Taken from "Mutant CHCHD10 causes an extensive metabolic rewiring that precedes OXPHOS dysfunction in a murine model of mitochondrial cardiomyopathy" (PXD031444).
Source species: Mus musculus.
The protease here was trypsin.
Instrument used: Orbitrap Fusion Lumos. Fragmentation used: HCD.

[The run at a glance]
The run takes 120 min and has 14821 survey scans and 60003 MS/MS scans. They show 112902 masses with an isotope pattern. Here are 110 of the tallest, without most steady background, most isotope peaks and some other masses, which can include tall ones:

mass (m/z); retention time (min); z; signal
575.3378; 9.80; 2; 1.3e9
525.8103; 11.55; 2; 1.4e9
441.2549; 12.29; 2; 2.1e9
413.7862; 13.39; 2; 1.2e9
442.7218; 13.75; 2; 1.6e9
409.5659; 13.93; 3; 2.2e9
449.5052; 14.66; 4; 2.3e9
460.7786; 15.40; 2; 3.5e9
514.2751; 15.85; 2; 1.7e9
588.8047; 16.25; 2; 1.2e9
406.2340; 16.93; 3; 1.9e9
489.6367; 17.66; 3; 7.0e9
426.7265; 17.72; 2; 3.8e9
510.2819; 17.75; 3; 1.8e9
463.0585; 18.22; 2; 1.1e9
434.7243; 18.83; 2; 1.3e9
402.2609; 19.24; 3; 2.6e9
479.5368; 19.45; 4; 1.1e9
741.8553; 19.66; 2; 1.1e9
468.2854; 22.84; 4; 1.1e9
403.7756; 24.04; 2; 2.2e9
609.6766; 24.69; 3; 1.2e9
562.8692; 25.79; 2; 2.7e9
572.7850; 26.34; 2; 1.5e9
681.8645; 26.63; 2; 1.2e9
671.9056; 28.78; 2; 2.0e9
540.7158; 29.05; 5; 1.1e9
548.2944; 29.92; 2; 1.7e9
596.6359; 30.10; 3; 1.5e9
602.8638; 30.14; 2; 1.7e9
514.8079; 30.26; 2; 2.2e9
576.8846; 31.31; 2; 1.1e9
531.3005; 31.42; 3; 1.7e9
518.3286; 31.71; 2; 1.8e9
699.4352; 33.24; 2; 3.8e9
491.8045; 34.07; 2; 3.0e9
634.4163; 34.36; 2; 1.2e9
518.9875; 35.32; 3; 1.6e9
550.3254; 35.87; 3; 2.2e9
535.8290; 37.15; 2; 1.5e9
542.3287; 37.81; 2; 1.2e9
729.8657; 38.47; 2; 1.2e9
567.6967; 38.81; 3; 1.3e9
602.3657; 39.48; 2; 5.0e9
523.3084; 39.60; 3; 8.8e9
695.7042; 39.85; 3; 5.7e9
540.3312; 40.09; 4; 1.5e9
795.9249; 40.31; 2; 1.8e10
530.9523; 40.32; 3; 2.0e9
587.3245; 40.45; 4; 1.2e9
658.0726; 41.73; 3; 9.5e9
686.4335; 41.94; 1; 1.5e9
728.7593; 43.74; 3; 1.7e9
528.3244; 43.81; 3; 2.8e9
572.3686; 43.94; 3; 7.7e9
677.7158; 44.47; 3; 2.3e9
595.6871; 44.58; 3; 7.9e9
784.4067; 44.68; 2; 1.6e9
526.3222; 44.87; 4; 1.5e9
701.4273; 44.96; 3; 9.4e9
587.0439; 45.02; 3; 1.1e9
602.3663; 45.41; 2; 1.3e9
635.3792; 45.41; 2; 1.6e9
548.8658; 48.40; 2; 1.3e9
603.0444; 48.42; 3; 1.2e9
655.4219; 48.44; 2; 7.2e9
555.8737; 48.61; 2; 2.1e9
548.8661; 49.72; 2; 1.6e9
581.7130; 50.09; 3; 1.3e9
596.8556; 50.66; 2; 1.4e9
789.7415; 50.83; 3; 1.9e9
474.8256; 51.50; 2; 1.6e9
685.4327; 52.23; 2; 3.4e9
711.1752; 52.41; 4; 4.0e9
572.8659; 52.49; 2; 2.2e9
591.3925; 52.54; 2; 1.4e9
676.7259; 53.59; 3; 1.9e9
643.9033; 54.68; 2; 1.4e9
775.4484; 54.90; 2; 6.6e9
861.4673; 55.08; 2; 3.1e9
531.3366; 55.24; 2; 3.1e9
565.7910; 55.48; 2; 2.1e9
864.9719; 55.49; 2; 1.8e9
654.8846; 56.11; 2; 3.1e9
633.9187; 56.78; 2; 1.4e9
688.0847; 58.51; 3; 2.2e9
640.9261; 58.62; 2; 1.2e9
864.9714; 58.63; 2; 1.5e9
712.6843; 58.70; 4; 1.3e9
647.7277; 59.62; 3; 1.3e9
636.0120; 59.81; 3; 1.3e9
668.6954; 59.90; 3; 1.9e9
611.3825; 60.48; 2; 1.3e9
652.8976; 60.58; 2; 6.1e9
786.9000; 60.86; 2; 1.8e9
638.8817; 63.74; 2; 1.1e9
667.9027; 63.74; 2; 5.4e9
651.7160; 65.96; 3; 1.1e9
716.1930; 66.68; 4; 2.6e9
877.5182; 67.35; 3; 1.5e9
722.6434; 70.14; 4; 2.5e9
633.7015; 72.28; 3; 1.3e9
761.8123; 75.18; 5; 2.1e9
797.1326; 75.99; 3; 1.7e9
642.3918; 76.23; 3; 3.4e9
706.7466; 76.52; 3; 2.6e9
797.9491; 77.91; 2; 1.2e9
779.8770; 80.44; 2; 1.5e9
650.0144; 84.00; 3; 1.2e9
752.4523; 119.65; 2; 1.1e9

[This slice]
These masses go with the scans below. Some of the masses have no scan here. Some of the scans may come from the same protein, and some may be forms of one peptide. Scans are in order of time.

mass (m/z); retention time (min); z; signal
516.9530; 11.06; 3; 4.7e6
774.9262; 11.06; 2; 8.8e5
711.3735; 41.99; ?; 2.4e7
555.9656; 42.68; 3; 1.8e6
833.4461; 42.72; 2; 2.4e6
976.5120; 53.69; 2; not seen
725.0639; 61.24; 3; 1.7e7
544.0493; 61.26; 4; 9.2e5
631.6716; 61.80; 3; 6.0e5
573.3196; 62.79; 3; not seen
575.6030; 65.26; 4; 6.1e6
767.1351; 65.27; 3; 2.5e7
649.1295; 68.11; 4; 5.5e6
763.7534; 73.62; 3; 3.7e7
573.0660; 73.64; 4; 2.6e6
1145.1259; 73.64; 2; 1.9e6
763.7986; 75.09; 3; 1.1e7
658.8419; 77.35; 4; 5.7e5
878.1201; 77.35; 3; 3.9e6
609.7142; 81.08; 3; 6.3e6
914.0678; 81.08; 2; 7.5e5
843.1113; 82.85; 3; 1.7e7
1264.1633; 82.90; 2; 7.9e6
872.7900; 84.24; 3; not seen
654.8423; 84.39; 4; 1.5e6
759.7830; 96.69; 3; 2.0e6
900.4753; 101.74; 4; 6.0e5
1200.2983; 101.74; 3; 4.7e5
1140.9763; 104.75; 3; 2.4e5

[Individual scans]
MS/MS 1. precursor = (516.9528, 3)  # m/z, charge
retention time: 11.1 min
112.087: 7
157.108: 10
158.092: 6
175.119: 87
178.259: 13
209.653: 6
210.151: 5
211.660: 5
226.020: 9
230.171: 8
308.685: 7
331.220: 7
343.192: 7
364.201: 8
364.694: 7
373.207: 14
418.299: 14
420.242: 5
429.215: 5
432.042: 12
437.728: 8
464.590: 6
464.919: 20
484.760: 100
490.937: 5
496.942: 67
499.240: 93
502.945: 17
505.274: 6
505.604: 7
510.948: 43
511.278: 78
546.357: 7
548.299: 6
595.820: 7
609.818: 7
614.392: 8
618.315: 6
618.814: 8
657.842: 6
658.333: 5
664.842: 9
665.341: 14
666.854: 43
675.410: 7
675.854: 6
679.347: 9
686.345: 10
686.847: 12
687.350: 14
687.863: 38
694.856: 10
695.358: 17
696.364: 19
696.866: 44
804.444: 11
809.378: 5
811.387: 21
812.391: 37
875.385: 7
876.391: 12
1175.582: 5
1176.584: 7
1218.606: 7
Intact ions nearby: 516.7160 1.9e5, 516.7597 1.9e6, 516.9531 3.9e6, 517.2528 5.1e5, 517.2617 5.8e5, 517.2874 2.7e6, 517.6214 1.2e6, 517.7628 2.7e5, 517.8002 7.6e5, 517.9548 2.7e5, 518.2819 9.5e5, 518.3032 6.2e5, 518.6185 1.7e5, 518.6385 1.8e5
Candidate: [+304.2071]-LQEEERERR [99%]
Assigned peaks: 175.119: y1, 511.278: precursor-NH3+++, 510.948: precursor-H2O+++, 687.863: b8++, 373.207: y5++, 418.299: b1, 804.444: b4, 157.108: y1-H2O, 364.201: y5-H2O++, 437.728: y6++, 112.087: Imm-R-NH3, 331.220: y2, 308.685: y4++, 364.694: y5-NH3++, 609.818: b7++, 546.357: b2, 158.092: y1-NH3, 429.215: y6-NH3++

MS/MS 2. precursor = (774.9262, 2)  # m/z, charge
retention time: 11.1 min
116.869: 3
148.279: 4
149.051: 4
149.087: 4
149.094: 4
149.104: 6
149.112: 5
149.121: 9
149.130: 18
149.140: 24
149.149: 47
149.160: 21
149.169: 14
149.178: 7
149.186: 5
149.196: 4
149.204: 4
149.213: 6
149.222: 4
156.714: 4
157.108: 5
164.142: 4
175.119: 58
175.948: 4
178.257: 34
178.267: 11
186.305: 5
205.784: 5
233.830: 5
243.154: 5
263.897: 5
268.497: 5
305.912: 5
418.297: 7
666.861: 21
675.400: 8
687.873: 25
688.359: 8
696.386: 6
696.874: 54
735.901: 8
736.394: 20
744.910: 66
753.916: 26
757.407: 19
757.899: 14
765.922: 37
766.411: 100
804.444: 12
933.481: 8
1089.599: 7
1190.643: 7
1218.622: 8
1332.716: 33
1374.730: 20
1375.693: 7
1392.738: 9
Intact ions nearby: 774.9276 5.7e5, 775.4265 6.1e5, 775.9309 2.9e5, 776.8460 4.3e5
The same neutral mass as scan 1, at another charge and at about the same time. The peaks in common include that scan's b1, b4, b8++ and y1.
Candidate: [+304.2071]-LQEEERERR [99%]
Assigned peaks: 766.411: precursor-NH3++, 175.119: y1, 765.922: precursor-H2O++, 687.873: b8++, 1374.730: b8, 804.444: b4, 675.400: b3, 1218.622: b7, 933.481: b5, 418.297: b1, 1089.599: b6, 157.108: y1-H2O

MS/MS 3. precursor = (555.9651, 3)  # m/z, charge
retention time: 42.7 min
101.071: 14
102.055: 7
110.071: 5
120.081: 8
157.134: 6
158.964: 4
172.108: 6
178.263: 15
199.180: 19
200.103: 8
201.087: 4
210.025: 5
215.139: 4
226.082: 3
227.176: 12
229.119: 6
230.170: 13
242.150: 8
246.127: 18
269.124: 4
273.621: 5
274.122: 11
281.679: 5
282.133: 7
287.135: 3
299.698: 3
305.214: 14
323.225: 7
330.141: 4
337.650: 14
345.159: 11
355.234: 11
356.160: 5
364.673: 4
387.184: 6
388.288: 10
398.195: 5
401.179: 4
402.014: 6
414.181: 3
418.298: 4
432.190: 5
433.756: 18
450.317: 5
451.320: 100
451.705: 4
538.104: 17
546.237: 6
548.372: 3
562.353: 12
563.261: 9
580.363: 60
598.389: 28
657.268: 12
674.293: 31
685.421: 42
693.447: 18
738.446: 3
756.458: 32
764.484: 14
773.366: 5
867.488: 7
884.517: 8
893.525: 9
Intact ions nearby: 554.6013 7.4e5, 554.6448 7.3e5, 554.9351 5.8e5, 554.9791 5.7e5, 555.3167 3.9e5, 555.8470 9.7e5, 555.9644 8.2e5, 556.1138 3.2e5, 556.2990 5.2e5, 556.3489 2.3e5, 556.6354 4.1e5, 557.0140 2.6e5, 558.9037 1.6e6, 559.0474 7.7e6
Candidate: C[+57.0215]IASNQVEALEK[+304.2071] [99%]
Assigned peaks: 451.320: y1, 580.363: y2, 674.293: b6, 693.447: y3, 246.127: a2, 101.071: Imm-Q, 305.214: intact tag, 764.484: y4, 657.268: b6-NH3, 562.353: y2-H2O, 274.122: b2, 345.159: b3, 893.525: y5, 102.055: Imm-E, 229.119: internal VE, 546.237: b5, 432.190: b4, 773.366: b7, 281.679: y2-H2O++, 401.179: internal ASNQ, 201.087: internal EA, 330.141: internal SNQ, 414.181: b4-H2O

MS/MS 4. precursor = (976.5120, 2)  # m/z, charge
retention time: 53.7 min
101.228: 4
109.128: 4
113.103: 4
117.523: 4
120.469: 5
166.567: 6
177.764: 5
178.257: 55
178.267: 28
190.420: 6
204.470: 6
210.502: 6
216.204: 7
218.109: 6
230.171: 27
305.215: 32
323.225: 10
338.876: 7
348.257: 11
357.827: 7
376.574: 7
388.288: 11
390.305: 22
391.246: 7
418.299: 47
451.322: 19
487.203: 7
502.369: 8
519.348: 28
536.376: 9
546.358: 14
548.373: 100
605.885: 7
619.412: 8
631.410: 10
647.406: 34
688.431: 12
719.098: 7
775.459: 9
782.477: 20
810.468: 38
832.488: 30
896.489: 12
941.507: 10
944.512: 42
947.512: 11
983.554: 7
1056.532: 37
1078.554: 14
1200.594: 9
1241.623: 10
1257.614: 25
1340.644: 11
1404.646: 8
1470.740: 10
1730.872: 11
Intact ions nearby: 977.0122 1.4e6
Candidate: [+304.2071]-LTQYMDGSGM[+15.9949]PK[+304.2071] [99%]
Assigned peaks: 548.373: y2, 418.299: b1, 944.512: precursor-CH4SO++, 810.468: b4, 1056.532: b6, 647.406: b3, 305.215: intact tag, 832.488: y6-CH4SO, 519.348: b2, 1257.614: b9, 390.305: a1, 782.477: a4, 451.322: y1, 1078.554: y8-CH4SO, 896.489: y6, 688.431: y4-CH4SO, 947.512: y7-CH4SO, 1340.644: b10-CH4SO, 1241.623: y9-CH4SO, 941.507: b5, 631.410: y3-CH4SO, 1200.594: b8, 1404.646: b10, 619.412: a3

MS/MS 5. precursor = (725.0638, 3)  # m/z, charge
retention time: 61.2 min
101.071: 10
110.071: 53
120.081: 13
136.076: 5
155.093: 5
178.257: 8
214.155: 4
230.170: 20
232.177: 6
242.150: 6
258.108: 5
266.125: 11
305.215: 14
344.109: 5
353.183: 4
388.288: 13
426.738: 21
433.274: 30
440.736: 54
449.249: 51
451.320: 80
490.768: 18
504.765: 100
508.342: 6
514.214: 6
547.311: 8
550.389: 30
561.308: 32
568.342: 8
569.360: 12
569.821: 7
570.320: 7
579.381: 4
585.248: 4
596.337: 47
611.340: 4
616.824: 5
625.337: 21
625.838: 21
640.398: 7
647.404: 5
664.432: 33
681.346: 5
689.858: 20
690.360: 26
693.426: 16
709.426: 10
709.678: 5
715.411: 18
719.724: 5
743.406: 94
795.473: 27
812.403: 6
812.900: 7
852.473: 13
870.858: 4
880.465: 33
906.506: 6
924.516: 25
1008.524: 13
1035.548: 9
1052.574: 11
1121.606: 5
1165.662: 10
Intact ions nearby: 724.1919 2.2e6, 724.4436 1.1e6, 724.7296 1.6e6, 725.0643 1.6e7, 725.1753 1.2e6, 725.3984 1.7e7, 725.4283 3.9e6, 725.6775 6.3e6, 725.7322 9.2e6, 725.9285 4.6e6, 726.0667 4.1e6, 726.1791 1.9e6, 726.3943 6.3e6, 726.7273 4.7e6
Candidate: [+304.2071]-QYFHQLQEMNVK[+304.2071] [99%]
Assigned peaks: 504.765: b5++, 743.406: b3, 451.320: y1, 440.736: b4++, 110.071: Imm-H, 596.337: b2, 880.465: b4, 664.432: y3, 561.308: b6++, 433.274: b1, 550.389: y2, 795.473: y4, 690.360: b8++ 13C, 924.516: y5, 625.838: b7++ 13C, 625.337: b7++, 689.858: b8++, 715.411: a3, 305.215: intact tag, 120.081: Imm-F, 852.473: a4, 1008.524: b5, 1052.574: y6, 266.125: internal HQ, 1165.662: y7, 101.071: Imm-Q, 1035.548: y6-NH3, 568.342: a2, 812.900: b10++ 13C, 906.506: y5-H2O, 812.403: b10++, 242.150: internal QL, 1121.606: b6, 616.824: b7-NH3++, 258.108: internal QE, 681.346: b8-NH3++, 136.076: Imm-Y, 647.404: y3-NH3, 214.155: internal QL-CO

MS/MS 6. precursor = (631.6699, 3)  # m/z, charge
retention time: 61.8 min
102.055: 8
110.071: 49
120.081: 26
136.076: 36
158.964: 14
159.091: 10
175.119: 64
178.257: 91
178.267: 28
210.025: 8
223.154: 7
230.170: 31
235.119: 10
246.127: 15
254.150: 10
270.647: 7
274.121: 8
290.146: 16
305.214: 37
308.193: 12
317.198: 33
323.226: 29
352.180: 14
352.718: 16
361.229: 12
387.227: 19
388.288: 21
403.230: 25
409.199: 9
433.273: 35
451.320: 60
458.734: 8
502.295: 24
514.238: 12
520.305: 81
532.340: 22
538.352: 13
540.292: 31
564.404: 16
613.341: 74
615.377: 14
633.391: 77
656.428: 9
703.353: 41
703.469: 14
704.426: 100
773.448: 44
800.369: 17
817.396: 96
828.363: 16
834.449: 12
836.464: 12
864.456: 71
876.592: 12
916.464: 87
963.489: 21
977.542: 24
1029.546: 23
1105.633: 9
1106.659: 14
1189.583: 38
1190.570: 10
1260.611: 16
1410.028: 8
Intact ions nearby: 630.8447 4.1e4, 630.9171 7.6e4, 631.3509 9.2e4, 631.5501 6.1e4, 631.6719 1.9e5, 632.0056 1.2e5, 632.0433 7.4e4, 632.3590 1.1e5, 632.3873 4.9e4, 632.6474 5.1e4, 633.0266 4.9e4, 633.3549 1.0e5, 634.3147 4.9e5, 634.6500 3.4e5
Candidate: [+304.2071]-QSLAC[+57.0215]IVNYHLDR [99%]
Assigned peaks: 704.426: b4, 817.396: y6, 916.464: y7, 520.305: b2, 633.391: b3, 864.456: b5, 175.119: y1, 110.071: Imm-H, 703.353: y5, 1189.583: y9, 305.214: intact tag, 136.076: Imm-Y, 433.273: b1, 540.292: y4, 403.230: y3, 502.295: b2-H2O, 977.542: b6, 1029.546: y8, 800.369: y6-NH3, 1260.611: y10, 290.146: y2, 246.127: internal C[+57.0215]I-CO, 352.180: y5++, 615.377: b3-H2O, 836.464: a5, 514.238: internal VNYH, 409.199: y6++, 274.121: internal C[+57.0215]I, 458.734: y7++, 270.647: y4++

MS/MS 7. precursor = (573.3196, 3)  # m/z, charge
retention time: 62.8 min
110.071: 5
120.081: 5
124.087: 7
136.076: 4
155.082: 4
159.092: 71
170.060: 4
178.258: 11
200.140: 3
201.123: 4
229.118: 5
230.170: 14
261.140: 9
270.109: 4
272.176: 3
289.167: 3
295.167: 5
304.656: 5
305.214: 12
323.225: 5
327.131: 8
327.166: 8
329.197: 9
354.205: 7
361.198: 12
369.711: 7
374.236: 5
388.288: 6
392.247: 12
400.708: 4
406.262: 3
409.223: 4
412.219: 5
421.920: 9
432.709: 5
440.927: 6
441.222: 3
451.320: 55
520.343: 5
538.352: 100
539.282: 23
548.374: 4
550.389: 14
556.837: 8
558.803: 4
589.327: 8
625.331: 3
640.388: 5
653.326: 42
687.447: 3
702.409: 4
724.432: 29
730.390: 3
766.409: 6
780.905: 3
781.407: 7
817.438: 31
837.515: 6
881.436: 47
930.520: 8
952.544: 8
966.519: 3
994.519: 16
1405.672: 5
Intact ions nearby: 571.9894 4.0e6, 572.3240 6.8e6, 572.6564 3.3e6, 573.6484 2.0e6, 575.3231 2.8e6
Candidate: [+304.2071]-SM[+15.9949]NIDLWSK[+304.2071] [99%]
Assigned peaks: 538.352: y2, 159.092: Imm-W, 451.320: y1, 881.436: b5, 653.326: b3, 817.438: b5-CH4SO, 724.432: y3, 539.282: b2, 994.519: b6, 392.247: b1, 305.214: intact tag, 952.544: y5, 930.520: b6-CH4SO, 589.327: b3-CH4SO, 354.205: y3-NH3++, 837.515: y4, 766.409: b4, 229.118: internal ID, 520.343: y2-H2O, 702.409: b4-CH4SO, 201.123: internal ID-CO, 966.519: a6, 625.331: a3

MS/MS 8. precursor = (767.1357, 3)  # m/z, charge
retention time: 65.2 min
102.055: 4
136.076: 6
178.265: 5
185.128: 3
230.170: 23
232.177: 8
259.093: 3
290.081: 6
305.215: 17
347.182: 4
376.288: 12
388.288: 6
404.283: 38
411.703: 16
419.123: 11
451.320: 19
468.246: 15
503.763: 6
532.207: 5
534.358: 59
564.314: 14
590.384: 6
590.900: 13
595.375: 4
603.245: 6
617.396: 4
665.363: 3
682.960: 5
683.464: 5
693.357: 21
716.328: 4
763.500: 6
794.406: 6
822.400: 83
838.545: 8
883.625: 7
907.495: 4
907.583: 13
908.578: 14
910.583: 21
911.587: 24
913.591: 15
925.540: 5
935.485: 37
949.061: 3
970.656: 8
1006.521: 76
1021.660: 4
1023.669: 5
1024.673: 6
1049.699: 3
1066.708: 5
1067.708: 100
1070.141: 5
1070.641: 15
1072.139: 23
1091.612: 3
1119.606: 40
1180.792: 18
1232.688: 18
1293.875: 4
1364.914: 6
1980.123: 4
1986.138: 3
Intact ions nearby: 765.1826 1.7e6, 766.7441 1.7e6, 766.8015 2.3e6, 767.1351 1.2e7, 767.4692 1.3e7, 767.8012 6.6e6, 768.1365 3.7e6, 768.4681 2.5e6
Candidate: [+304.2071]-VC[+57.0215]EEIAIIPSK[+304.2071]K[+304.2071] [99%]
Assigned peaks: 1067.708: y4, 822.400: b4, 1006.521: b6, 534.358: y4++, 1119.606: b7, 404.283: b1, 935.485: b5, 693.357: b3, 451.320: y1, 1180.792: y5, 1232.688: b8, 305.215: intact tag, 564.314: b2, 590.900: y5++, 376.288: a1, 419.123: internal C[+57.0215]EE, 970.656: y3, 883.625: y2, 794.406: a4, 290.081: internal C[+57.0215]E, 1364.914: y7, 532.207: internal C[+57.0215]EEI, 683.464: y7++ 13C, 682.960: y7++, 1293.875: y6, 617.396: internal PSK[+304.2071], 907.495: a5, 102.055: Imm-E, 1049.699: y4-H2O, 1091.612: a7, 665.363: a3, 259.093: internal EE, 185.128: internal IA

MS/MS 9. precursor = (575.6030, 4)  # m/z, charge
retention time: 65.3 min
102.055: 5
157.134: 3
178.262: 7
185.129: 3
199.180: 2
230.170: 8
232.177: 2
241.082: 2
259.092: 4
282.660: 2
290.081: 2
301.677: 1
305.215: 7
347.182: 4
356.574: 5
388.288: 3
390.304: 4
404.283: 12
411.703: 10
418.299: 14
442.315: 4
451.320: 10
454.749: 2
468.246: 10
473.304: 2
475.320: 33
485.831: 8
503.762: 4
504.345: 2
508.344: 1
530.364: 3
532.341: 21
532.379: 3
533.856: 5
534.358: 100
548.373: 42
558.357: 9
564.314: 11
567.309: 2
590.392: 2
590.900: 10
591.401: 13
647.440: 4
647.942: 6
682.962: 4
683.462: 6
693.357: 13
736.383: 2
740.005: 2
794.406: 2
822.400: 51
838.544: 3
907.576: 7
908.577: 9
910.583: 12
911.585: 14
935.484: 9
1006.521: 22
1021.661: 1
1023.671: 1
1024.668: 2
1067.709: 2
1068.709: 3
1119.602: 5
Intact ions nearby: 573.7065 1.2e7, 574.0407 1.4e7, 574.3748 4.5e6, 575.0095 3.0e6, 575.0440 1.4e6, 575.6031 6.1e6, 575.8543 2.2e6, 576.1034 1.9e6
Same neutral mass as scan 8, at another charge and at about the same time. The peaks in common include that scan's b5, b6, b7, y1, y4, y4++, y5++ and y7++.
Candidate: [+304.2071]-VC[+57.0215]EEIAIIPSK[+304.2071]K[+304.2071] [99%]
Assigned peaks: 534.358: y4++, 822.400: b4, 1006.521: b6, 591.401: y5++ 13C, 693.357: b3, 404.283: b1, 564.314: b2, 590.900: y5++, 451.320: y1, 935.484: b5, 485.831: y3++, 305.215: intact tag, 647.942: y6++ 13C, 683.462: y7++ 13C, 102.055: Imm-E, 356.574: y4+++, 1119.602: b7, 647.440: y6++, 682.962: y7++, 442.315: y2++, 259.092: internal EE, 185.129: internal IA, 1068.709: y4 13C, 157.134: internal IA-CO, 794.406: a4, 1067.709: y4, 241.082: internal EE-H2O, 290.081: internal C[+57.0215]E

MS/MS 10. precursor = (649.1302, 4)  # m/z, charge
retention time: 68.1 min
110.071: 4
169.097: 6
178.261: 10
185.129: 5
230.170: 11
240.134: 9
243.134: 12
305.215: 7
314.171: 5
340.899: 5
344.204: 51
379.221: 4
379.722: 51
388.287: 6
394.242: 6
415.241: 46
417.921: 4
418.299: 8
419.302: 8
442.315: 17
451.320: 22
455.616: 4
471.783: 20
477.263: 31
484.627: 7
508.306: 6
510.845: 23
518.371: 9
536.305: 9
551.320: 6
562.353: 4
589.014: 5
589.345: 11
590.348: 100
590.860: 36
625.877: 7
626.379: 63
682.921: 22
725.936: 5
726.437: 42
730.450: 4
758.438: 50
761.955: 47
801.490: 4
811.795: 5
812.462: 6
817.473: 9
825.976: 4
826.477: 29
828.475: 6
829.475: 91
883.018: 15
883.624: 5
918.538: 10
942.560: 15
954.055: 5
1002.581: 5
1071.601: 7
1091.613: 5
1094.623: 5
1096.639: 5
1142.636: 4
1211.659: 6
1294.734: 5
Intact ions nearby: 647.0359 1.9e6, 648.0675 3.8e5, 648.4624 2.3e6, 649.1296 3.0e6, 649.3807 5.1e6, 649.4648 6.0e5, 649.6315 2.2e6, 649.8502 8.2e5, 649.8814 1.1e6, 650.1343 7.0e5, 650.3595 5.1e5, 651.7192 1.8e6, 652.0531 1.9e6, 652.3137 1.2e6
Candidate: [+304.2071]-GDLPAALEASIAC[+57.0215]HK[+304.2071]K[+304.2071] [99%]
Assigned peaks: 590.348: b3, 829.475: b6, 626.379: y5++, 758.438: b5, 761.955: y8++, 726.437: y7++, 590.860: y4++, 477.263: b2, 826.477: y9++, 510.845: y3++, 451.320: y1, 682.921: y6++, 442.315: y2++, 883.018: y10++, 942.560: b7, 243.134: internal LE, 918.538: y11++, 240.134: internal PAA, 817.473: y9-H2O++, 484.627: y7+++, 305.215: intact tag, 1071.601: b8, 394.242: y4+++, 169.097: internal PA, 1211.659: b10-H2O, 551.320: y9+++, 508.306: y8+++, 1002.581: y13++, 185.129: internal AL, 340.899: y3+++, 883.624: y2, 954.055: y12++, 314.171: internal ALE, 589.014: y10+++, 110.071: Imm-H, 417.921: y5+++, 455.616: y6+++, 562.353: a3, 1142.636: b9

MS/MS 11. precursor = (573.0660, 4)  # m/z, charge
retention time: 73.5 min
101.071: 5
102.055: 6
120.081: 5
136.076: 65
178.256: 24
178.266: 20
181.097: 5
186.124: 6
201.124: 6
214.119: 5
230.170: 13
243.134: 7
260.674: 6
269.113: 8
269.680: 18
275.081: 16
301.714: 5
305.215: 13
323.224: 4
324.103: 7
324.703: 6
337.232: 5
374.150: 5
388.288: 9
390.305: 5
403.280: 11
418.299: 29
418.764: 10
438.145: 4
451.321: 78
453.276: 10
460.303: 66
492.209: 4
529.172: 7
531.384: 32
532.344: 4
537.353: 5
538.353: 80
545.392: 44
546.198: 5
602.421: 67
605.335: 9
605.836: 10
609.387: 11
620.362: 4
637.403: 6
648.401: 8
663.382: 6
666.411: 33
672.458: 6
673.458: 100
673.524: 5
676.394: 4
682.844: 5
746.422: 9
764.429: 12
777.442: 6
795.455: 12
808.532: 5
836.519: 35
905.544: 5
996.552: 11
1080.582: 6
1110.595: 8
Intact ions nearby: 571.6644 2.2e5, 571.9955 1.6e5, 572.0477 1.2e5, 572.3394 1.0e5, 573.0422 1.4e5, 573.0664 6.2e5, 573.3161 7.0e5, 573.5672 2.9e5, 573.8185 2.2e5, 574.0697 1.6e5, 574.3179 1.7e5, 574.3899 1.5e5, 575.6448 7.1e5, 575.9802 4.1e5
Candidate: [+304.2071]-LIAAYC[+57.0215]NVGDIEGASK[+304.2071] [99%]
Assigned peaks: 673.458: b4, 538.353: y2, 451.321: y1, 602.421: b3, 136.076: Imm-Y, 836.519: b5, 666.411: y4, 531.384: b2, 418.299: b1, 269.680: y2++, 275.081: internal C[+57.0215]N, 305.215: intact tag, 795.455: y5, 609.387: y3, 996.552: b6, 1110.595: b7, 648.401: y4-H2O, 324.103: internal YC[+57.0215], 243.134: internal IE, 102.055: Imm-E, 777.442: y5-H2O, 260.674: y2-H2O++, 186.124: internal NV-CO, 324.703: y4-H2O++, 1080.582: y8, 390.305: a1, 214.119: internal NV, 374.150: internal C[+57.0215]NV, 808.532: a5, 438.145: internal YC[+57.0215]N

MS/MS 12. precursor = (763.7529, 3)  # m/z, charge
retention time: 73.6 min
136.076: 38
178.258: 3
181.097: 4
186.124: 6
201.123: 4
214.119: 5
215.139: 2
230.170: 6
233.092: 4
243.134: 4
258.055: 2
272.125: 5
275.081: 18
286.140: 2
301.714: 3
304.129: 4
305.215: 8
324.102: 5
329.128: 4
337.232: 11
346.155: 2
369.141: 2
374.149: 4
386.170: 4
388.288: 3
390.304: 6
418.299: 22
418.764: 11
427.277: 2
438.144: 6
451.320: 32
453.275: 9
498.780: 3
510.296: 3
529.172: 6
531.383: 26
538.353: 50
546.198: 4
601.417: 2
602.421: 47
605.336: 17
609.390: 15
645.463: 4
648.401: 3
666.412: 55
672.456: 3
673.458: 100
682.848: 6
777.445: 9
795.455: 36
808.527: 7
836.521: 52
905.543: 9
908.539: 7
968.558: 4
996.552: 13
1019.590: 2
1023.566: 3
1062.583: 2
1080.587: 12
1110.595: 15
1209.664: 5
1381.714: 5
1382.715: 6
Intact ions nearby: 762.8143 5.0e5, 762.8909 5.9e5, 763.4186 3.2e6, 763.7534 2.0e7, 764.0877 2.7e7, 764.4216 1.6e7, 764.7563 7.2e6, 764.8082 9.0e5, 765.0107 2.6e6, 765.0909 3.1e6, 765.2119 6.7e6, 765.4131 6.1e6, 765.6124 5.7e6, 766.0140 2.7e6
The same neutral mass as scan 11, in a different charge state and at about the same time. Recurring here: scan 11's b6, b7, y1, y2, y3, y4, y5 and y8.
Candidate: [+304.2071]-LIAAYC[+57.0215]NVGDIEGASK[+304.2071] [99%]
Assigned peaks: 673.458: b4, 666.412: y4, 836.521: b5, 538.353: y2, 602.421: b3, 136.076: Imm-Y, 795.455: y5, 451.320: y1, 531.383: b2, 418.299: b1, 275.081: internal C[+57.0215]N, 1110.595: b7, 609.390: y3, 996.552: b6, 1080.587: y8, 777.445: y5-H2O, 305.215: intact tag, 808.527: a5, 908.539: y6, 1382.715: b10 13C, 186.124: internal NV-CO, 438.144: internal YC[+57.0215]N, 390.304: a1, 1381.714: b10, 324.102: internal YC[+57.0215], 214.119: internal NV, 1209.664: b8, 272.125: internal VGD, 374.149: internal C[+57.0215]NV, 243.134: internal IE, 968.558: a6, 645.463: a4, 386.170: internal NVGD, 648.401: y4-H2O, 1023.566: y7, 286.140: internal GDI, 215.139: internal IE-CO, 1062.583: y8-H2O

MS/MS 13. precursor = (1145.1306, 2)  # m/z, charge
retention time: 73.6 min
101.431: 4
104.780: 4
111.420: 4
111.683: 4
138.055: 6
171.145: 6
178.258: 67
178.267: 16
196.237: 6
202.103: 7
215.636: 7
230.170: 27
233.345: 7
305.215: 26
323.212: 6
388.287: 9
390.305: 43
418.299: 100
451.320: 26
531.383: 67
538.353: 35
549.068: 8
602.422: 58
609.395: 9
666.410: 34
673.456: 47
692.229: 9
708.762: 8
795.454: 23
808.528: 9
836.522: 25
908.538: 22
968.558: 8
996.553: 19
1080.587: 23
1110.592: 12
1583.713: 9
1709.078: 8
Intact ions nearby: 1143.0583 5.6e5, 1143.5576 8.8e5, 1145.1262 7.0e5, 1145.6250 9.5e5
The same neutral mass as scan 12, at another charge and at about the same time. Recurring here: that scan's b7, y1, y2, y3, y4, y5, y6 and y8.
Candidate: [+304.2071]-LIAAYC[+57.0215]NVGDIEGASK[+304.2071] [99%]
Assigned peaks: 418.299: b1, 531.383: b2, 602.422: b3, 673.456: b4, 390.305: a1, 538.353: y2, 666.410: y4, 305.215: intact tag, 451.320: y1, 836.522: b5, 795.454: y5, 1080.587: y8, 908.538: y6, 996.553: b6, 1110.592: b7, 808.528: a5, 609.395: y3, 968.558: a6

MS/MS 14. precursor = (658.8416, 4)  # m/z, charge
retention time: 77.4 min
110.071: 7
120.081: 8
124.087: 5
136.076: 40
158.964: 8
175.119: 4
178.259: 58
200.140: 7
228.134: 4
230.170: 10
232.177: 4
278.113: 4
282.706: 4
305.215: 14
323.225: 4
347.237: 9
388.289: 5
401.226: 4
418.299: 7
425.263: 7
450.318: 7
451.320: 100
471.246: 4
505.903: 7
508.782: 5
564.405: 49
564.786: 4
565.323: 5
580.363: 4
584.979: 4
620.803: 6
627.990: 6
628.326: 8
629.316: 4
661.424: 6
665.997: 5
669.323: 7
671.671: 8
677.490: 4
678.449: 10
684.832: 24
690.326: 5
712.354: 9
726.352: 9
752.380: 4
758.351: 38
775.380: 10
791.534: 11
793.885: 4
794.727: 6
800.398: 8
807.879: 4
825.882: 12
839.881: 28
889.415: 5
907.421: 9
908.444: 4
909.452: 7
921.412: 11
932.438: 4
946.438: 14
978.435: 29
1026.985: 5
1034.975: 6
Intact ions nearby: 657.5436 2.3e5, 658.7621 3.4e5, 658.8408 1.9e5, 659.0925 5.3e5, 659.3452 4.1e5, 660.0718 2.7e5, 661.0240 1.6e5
Candidate: [+304.2071]-LFEC[+57.0215]DRDQM[+15.9949]YYNLLK[+304.2071] [99%]
Assigned peaks: 451.320: y1, 564.405: y2, 136.076: Imm-Y, 758.351: b9++, 978.435: b12++, 839.881: b10++, 684.832: b8++, 305.215: intact tag, 921.412: b11++, 791.534: y4, 120.081: Imm-F, 418.299: b1, 200.140: internal NL-CO, 1034.975: b13++, 620.803: b7++, 677.490: y3, 282.706: y2++, 278.113: internal YN, 228.134: internal NL

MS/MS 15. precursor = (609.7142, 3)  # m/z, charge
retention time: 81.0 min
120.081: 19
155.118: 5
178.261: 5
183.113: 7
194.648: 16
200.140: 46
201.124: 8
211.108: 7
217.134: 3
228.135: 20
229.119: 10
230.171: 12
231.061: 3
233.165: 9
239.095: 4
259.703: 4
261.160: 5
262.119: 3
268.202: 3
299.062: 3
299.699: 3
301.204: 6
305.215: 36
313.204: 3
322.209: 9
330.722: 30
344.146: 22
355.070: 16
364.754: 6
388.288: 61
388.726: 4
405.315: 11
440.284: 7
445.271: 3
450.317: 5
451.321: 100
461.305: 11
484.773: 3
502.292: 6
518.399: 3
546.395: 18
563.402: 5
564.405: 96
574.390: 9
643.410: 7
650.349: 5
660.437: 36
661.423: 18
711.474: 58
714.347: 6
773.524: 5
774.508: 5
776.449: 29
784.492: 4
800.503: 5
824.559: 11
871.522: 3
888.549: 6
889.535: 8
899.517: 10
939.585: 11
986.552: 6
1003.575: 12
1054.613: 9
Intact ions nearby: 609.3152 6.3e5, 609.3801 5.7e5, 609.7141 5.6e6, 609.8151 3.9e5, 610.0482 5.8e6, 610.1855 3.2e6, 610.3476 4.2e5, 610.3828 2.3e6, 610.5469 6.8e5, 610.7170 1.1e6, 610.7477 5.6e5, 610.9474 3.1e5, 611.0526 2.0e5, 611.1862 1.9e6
Candidate: NLK[+304.2071]LDDLFLK[+304.2071] [99%]
Assigned peaks: 451.321: y1, 564.405: y2, 711.474: y3, 200.140: a2, 305.215: intact tag, 660.437: b3, 330.722: b3++, 776.449: internal K[+304.2071]LDD, 344.146: internal LDD, 228.135: b2, 120.081: Imm-F, 661.423: internal K[+304.2071]LD, 546.395: y2-H2O, 1003.575: b6, 939.585: y5, 824.559: y4, 229.119: internal LD, 233.165: internal LF-CO, 322.209: b3-NH3++, 1054.613: y6, 201.124: internal LD-CO, 643.410: b3-NH3, 211.108: b2-NH3, 502.292: b6++, 986.552: b6-NH3, 888.549: b5, 800.503: y8++, 773.524: b4, 261.160: internal LF, 774.508: internal LK[+304.2071]LD, 871.522: b5-NH3, 231.061: internal DD

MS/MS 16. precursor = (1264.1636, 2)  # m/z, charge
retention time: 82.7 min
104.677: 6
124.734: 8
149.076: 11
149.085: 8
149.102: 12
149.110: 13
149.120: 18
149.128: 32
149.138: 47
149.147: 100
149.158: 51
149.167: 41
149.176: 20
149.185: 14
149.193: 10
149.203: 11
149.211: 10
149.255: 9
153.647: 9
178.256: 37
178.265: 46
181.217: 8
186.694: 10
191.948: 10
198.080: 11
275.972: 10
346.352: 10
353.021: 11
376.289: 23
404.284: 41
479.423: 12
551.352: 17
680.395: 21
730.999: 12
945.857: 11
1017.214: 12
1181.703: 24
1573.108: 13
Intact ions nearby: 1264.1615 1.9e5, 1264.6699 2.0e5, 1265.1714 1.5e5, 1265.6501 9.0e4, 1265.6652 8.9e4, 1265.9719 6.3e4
Candidate: [+304.2071]-VFESTC[+57.0215]SSGSPGSNQALLLLR [60%]
Assigned peaks: 404.284: b1, 1181.703: y11, 376.289: a1, 680.395: b3, 551.352: b2

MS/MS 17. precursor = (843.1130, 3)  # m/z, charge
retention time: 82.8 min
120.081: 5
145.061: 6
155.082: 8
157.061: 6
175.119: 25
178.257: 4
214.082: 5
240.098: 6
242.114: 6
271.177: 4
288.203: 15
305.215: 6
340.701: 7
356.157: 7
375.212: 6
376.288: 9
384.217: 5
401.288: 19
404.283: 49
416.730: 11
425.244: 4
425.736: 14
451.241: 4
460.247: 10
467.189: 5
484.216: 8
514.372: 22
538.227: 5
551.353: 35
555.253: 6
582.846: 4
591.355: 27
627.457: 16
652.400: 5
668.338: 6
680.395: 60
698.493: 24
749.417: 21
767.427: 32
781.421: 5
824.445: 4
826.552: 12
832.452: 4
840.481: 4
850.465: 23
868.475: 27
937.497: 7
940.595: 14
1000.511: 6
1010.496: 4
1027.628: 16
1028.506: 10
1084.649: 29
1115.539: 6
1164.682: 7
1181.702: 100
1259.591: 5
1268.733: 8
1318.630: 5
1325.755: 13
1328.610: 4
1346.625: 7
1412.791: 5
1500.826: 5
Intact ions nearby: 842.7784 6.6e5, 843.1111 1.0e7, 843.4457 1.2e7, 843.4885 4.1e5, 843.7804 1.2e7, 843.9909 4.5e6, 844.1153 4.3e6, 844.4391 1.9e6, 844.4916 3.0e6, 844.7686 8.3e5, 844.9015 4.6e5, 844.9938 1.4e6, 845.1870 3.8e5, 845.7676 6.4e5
Candidate: [+304.2071]-VFESTC[+57.0215]SSGSPGSNQALLLLR [99%]
Assigned peaks: 1181.702: y11, 680.395: b3, 404.283: b1, 551.353: b2, 767.427: b4, 1084.649: y10, 591.355: y11++, 868.475: b5, 175.119: y1, 698.493: y6, 850.465: b5-H2O, 514.372: y4, 749.417: b4-H2O, 401.288: y3, 627.457: y5, 1027.628: y9, 288.203: y2, 940.595: y8, 1325.755: y13, 826.552: y7, 1028.506: b6, 376.288: a1, 155.082: internal PG, 1268.733: y12, 484.216: internal PGSNQ, 1346.625: b10, 356.157: internal PGSN, 1164.682: y11-NH3, 1000.511: a6, 1115.539: b7, 555.253: internal PGSNQA, 305.215: intact tag, 145.061: internal SG, 242.114: internal GSP, 1412.791: y14, 120.081: Imm-F, 652.400: a3, 1318.630: a10, 1259.591: b9, 582.846: y11-NH3++, 840.481: a5, 271.177: y2-NH3, 1010.496: b6-H2O, 1328.610: b10-H2O

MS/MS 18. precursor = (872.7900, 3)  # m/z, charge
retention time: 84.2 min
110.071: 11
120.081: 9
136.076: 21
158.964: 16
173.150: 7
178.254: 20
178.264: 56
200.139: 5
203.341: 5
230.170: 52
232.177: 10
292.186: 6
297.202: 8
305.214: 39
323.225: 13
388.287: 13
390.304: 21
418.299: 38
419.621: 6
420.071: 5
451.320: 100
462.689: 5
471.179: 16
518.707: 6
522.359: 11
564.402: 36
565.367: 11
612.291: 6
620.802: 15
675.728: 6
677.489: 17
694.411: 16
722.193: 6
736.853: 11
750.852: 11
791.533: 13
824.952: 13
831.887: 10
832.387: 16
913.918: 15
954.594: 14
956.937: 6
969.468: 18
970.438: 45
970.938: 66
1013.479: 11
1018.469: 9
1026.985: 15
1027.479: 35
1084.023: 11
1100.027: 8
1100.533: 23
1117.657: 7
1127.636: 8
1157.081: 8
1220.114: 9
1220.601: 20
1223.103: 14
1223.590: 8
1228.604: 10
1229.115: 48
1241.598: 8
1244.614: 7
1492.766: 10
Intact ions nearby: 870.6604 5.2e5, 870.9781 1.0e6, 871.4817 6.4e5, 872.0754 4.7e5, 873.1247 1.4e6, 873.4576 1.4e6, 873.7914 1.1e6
Relative to scan 14, this peptide measures about 15.99 Da lighter. Recurring here: that scan's b1, b7++, y1, y2, y3 and y4. Shifted by that mass, divided by the ion's charge: scan 14's b10++ to 831.887, b12++ to 970.438, b13++ to 1026.985.
Candidate: [+304.2071]-LFEC[+57.0215]DRDQMYYNLLK[+304.2071] [99%]
Assigned peaks: 451.320: y1, 970.938: b12++ 13C, 970.438: b12++, 305.214: intact tag, 418.299: b1, 564.402: y2, 390.304: a1, 136.076: Imm-Y, 969.468: b5, 677.489: y3, 832.387: b10++ 13C, 694.411: b3, 620.802: b7++, 1026.985: b13++, 954.594: y5, 791.533: y4, 565.367: b2, 831.887: b10++, 1018.469: b13-NH3++, 120.081: Imm-F, 1100.027: y14++, 1117.657: y6, 612.291: b7-NH3++

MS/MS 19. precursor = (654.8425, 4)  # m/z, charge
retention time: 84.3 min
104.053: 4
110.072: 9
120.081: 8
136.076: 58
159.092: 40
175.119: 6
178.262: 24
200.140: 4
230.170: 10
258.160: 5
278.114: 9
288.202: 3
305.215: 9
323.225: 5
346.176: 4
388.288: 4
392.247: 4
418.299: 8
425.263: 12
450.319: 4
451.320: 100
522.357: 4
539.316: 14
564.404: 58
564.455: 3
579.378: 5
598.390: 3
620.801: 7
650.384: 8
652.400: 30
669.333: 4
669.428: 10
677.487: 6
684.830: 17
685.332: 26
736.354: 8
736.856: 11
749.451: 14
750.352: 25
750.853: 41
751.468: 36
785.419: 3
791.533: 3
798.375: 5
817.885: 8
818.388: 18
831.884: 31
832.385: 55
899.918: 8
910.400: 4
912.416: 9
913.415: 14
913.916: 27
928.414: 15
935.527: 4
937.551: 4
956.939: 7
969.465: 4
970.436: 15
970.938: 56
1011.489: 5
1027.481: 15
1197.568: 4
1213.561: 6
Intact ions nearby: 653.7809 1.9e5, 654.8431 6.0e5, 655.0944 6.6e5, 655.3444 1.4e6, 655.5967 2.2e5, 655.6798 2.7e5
Same neutral mass as scan 18, at another charge and at about the same time. The peaks in common include that scan's b5, b7++, b10++, b12++, y1, y2, y3 and y4.
Candidate: [+304.2071]-LFEC[+57.0215]DRDQMYYNLLK[+304.2071] [99%]
Assigned peaks: 451.320: y1, 564.404: y2, 136.076: Imm-Y, 832.385: b10++ 13C, 750.853: b9++ 13C, 831.884: b10++, 913.916: b11++ 13C, 685.332: b8++ 13C, 750.352: b9++, 684.830: b8++, 970.436: b12++, 913.415: b11++, 305.215: intact tag, 418.299: b1, 120.081: Imm-F, 620.801: b7++, 677.487: y3, 969.465: b5, 104.053: Imm-M, 791.533: y4

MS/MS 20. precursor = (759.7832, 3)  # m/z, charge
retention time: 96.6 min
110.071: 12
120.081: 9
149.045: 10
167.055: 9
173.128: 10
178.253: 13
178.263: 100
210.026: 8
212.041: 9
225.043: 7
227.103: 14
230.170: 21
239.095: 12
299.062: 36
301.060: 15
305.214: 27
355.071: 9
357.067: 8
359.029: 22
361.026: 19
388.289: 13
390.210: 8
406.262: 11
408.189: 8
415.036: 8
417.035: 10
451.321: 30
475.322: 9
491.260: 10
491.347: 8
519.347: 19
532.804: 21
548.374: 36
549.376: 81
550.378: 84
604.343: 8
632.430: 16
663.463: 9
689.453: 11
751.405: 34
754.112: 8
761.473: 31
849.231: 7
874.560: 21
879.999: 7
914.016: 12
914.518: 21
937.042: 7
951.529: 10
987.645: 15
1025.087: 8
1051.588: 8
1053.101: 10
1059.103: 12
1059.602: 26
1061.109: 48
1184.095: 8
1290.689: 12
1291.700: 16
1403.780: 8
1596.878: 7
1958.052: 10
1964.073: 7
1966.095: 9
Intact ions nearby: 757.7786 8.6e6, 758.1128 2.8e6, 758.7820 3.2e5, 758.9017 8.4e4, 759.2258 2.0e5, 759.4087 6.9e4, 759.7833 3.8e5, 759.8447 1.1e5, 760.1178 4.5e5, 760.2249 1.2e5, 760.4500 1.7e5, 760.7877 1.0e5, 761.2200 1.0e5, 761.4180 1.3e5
Candidate: [+304.2071]-TLLELIPELRDNDK[+304.2071] [99%]
Assigned peaks: 761.473: b4, 451.321: y1, 305.214: intact tag, 532.804: y6++, 874.560: b5, 914.518: b13++ 13C, 519.347: b2, 632.430: b3, 1291.700: y8 13C, 987.645: b6, 914.016: b13++, 1290.689: y8, 406.262: b1, 951.529: y5, 754.112: precursor-NH3+++, 491.347: a2, 1403.780: y9, 879.999: y12++

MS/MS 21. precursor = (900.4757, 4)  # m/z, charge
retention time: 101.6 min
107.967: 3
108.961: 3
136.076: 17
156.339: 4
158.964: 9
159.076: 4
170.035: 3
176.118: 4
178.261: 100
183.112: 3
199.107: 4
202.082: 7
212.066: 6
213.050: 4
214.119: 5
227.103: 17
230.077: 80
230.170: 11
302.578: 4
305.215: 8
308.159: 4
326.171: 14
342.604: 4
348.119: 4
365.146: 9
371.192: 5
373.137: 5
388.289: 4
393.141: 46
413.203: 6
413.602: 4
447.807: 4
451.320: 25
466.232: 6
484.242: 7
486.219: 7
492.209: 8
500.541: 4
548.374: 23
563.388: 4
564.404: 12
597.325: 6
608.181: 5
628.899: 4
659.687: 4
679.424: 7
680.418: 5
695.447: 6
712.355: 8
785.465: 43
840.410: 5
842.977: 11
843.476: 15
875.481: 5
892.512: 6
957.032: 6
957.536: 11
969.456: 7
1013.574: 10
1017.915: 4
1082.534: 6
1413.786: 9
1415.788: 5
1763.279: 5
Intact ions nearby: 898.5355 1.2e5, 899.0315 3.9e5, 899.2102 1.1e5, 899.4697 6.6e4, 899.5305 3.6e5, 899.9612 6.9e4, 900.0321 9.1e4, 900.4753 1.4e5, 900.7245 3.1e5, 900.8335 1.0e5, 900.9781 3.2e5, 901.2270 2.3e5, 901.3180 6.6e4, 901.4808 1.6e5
Candidate: DNYVPEVSALDQEIIEVDPDTK[+304.2071]EMLK[+304.2071] [99%]
Assigned peaks: 230.077: b2, 393.141: b3, 785.465: y8++, 451.320: y1, 136.076: Imm-Y, 227.103: internal PE, 843.476: y9++ 13C, 326.171: internal VPE, 564.404: y2, 842.977: y9++, 957.536: y11++ 13C, 1013.574: y12++, 365.146: a3, 305.215: intact tag, 492.209: b4, 679.424: y6++, 484.242: internal PEVSA, 202.082: a2, 486.219: internal LDQE, 597.325: internal PEVSAL, 413.203: internal PEVS, 957.032: y11++, 212.066: b2-H2O, 695.447: y3, 892.512: y10++, 373.137: internal DQE, 875.481: y17+++, 371.192: internal QEI, 199.107: internal PE-CO, 308.159: internal VPE-H2O, 213.050: b2-NH3, 628.899: y5++, 159.076: internal SA

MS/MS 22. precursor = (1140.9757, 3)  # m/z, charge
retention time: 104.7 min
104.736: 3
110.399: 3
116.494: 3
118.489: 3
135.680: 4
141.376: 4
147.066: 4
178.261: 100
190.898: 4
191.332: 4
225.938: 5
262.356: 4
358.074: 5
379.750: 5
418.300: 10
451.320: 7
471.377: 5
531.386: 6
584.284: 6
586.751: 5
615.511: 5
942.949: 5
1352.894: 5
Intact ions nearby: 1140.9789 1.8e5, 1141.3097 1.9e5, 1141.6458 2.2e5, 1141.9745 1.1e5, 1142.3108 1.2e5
Candidate: not identified

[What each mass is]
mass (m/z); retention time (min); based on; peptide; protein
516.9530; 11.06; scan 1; [+304.2071]-LQEEERERR; Rps17
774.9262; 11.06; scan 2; [+304.2071]-LQEEERERR; Rps17
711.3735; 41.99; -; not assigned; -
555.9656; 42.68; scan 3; C[+57.0215]IASNQVEALEK[+304.2071]; Lrpprc
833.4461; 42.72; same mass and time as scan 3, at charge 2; C[+57.0215]IASNQVEALEK[+304.2071]; Lrpprc
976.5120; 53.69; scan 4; [+304.2071]-LTQYMDGSGM[+15.9949]PK[+304.2071]; Camk2d
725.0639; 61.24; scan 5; [+304.2071]-QYFHQLQEMNVK[+304.2071]; Lrpprc
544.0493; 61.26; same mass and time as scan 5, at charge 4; [+304.2071]-QYFHQLQEMNVK[+304.2071]; Lrpprc
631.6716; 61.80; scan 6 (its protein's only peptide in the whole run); [+304.2071]-QSLAC[+57.0215]IVNYHLDR; Nectin1 (rests on one peptide)
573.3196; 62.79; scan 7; [+304.2071]-SM[+15.9949]NIDLWSK[+304.2071]; Lrpprc
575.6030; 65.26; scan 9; [+304.2071]-VC[+57.0215]EEIAIIPSK[+304.2071]K[+304.2071]; Rps17
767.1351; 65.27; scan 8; [+304.2071]-VC[+57.0215]EEIAIIPSK[+304.2071]K[+304.2071]; Rps17
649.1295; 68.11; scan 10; [+304.2071]-GDLPAALEASIAC[+57.0215]HK[+304.2071]K[+304.2071]; Lrpprc
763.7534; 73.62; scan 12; [+304.2071]-LIAAYC[+57.0215]NVGDIEGASK[+304.2071]; Lrpprc
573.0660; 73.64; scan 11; [+304.2071]-LIAAYC[+57.0215]NVGDIEGASK[+304.2071]; Lrpprc
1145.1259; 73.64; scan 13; [+304.2071]-LIAAYC[+57.0215]NVGDIEGASK[+304.2071]; Lrpprc
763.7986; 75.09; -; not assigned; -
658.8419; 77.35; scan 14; [+304.2071]-LFEC[+57.0215]DRDQM[+15.9949]YYNLLK[+304.2071]; Lrpprc
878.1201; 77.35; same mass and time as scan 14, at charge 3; [+304.2071]-LFEC[+57.0215]DRDQM[+15.9949]YYNLLK[+304.2071]; Lrpprc
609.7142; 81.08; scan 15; NLK[+304.2071]LDDLFLK[+304.2071]; Lrpprc
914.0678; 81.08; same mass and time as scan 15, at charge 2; NLK[+304.2071]LDDLFLK[+304.2071]; Lrpprc
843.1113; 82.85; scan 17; [+304.2071]-VFESTC[+57.0215]SSGSPGSNQALLLLR; Lrpprc
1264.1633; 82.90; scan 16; [+304.2071]-VFESTC[+57.0215]SSGSPGSNQALLLLR (uncertain); Lrpprc, if the peptide is right
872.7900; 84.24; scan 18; [+304.2071]-LFEC[+57.0215]DRDQMYYNLLK[+304.2071]; Lrpprc
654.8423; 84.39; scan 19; [+304.2071]-LFEC[+57.0215]DRDQMYYNLLK[+304.2071]; Lrpprc
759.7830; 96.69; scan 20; [+304.2071]-TLLELIPELRDNDK[+304.2071]; Lrpprc
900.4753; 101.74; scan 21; DNYVPEVSALDQEIIEVDPDTK[+304.2071]EMLK[+304.2071]; Rps17
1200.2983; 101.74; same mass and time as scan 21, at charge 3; DNYVPEVSALDQEIIEVDPDTK[+304.2071]EMLK[+304.2071]; Rps17
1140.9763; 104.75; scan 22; not assigned; -

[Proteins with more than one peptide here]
- Scans 1, 2, 8, 9 and 21: 3 peptides of Small ribosomal subunit protein eS17 (Rps17, P63276). These scans cover residues 34-45 and 73-107 of its 135 residues.
- Scans 3, 5, 7, 10, 11, 12, 13, 14, 15, 17, 18, 19 and 20: 9 peptides of Leucine-rich PPR motif-containing protein, mitochondrial (Lrpprc, Q6PB66). These scans cover residues 107-127, 202-217, 550-558, 605-616, 835-850, 929-940, 948-962, 1304-1317 and 1346-1355 of its 1392 residues. Scan 16 may belong here too.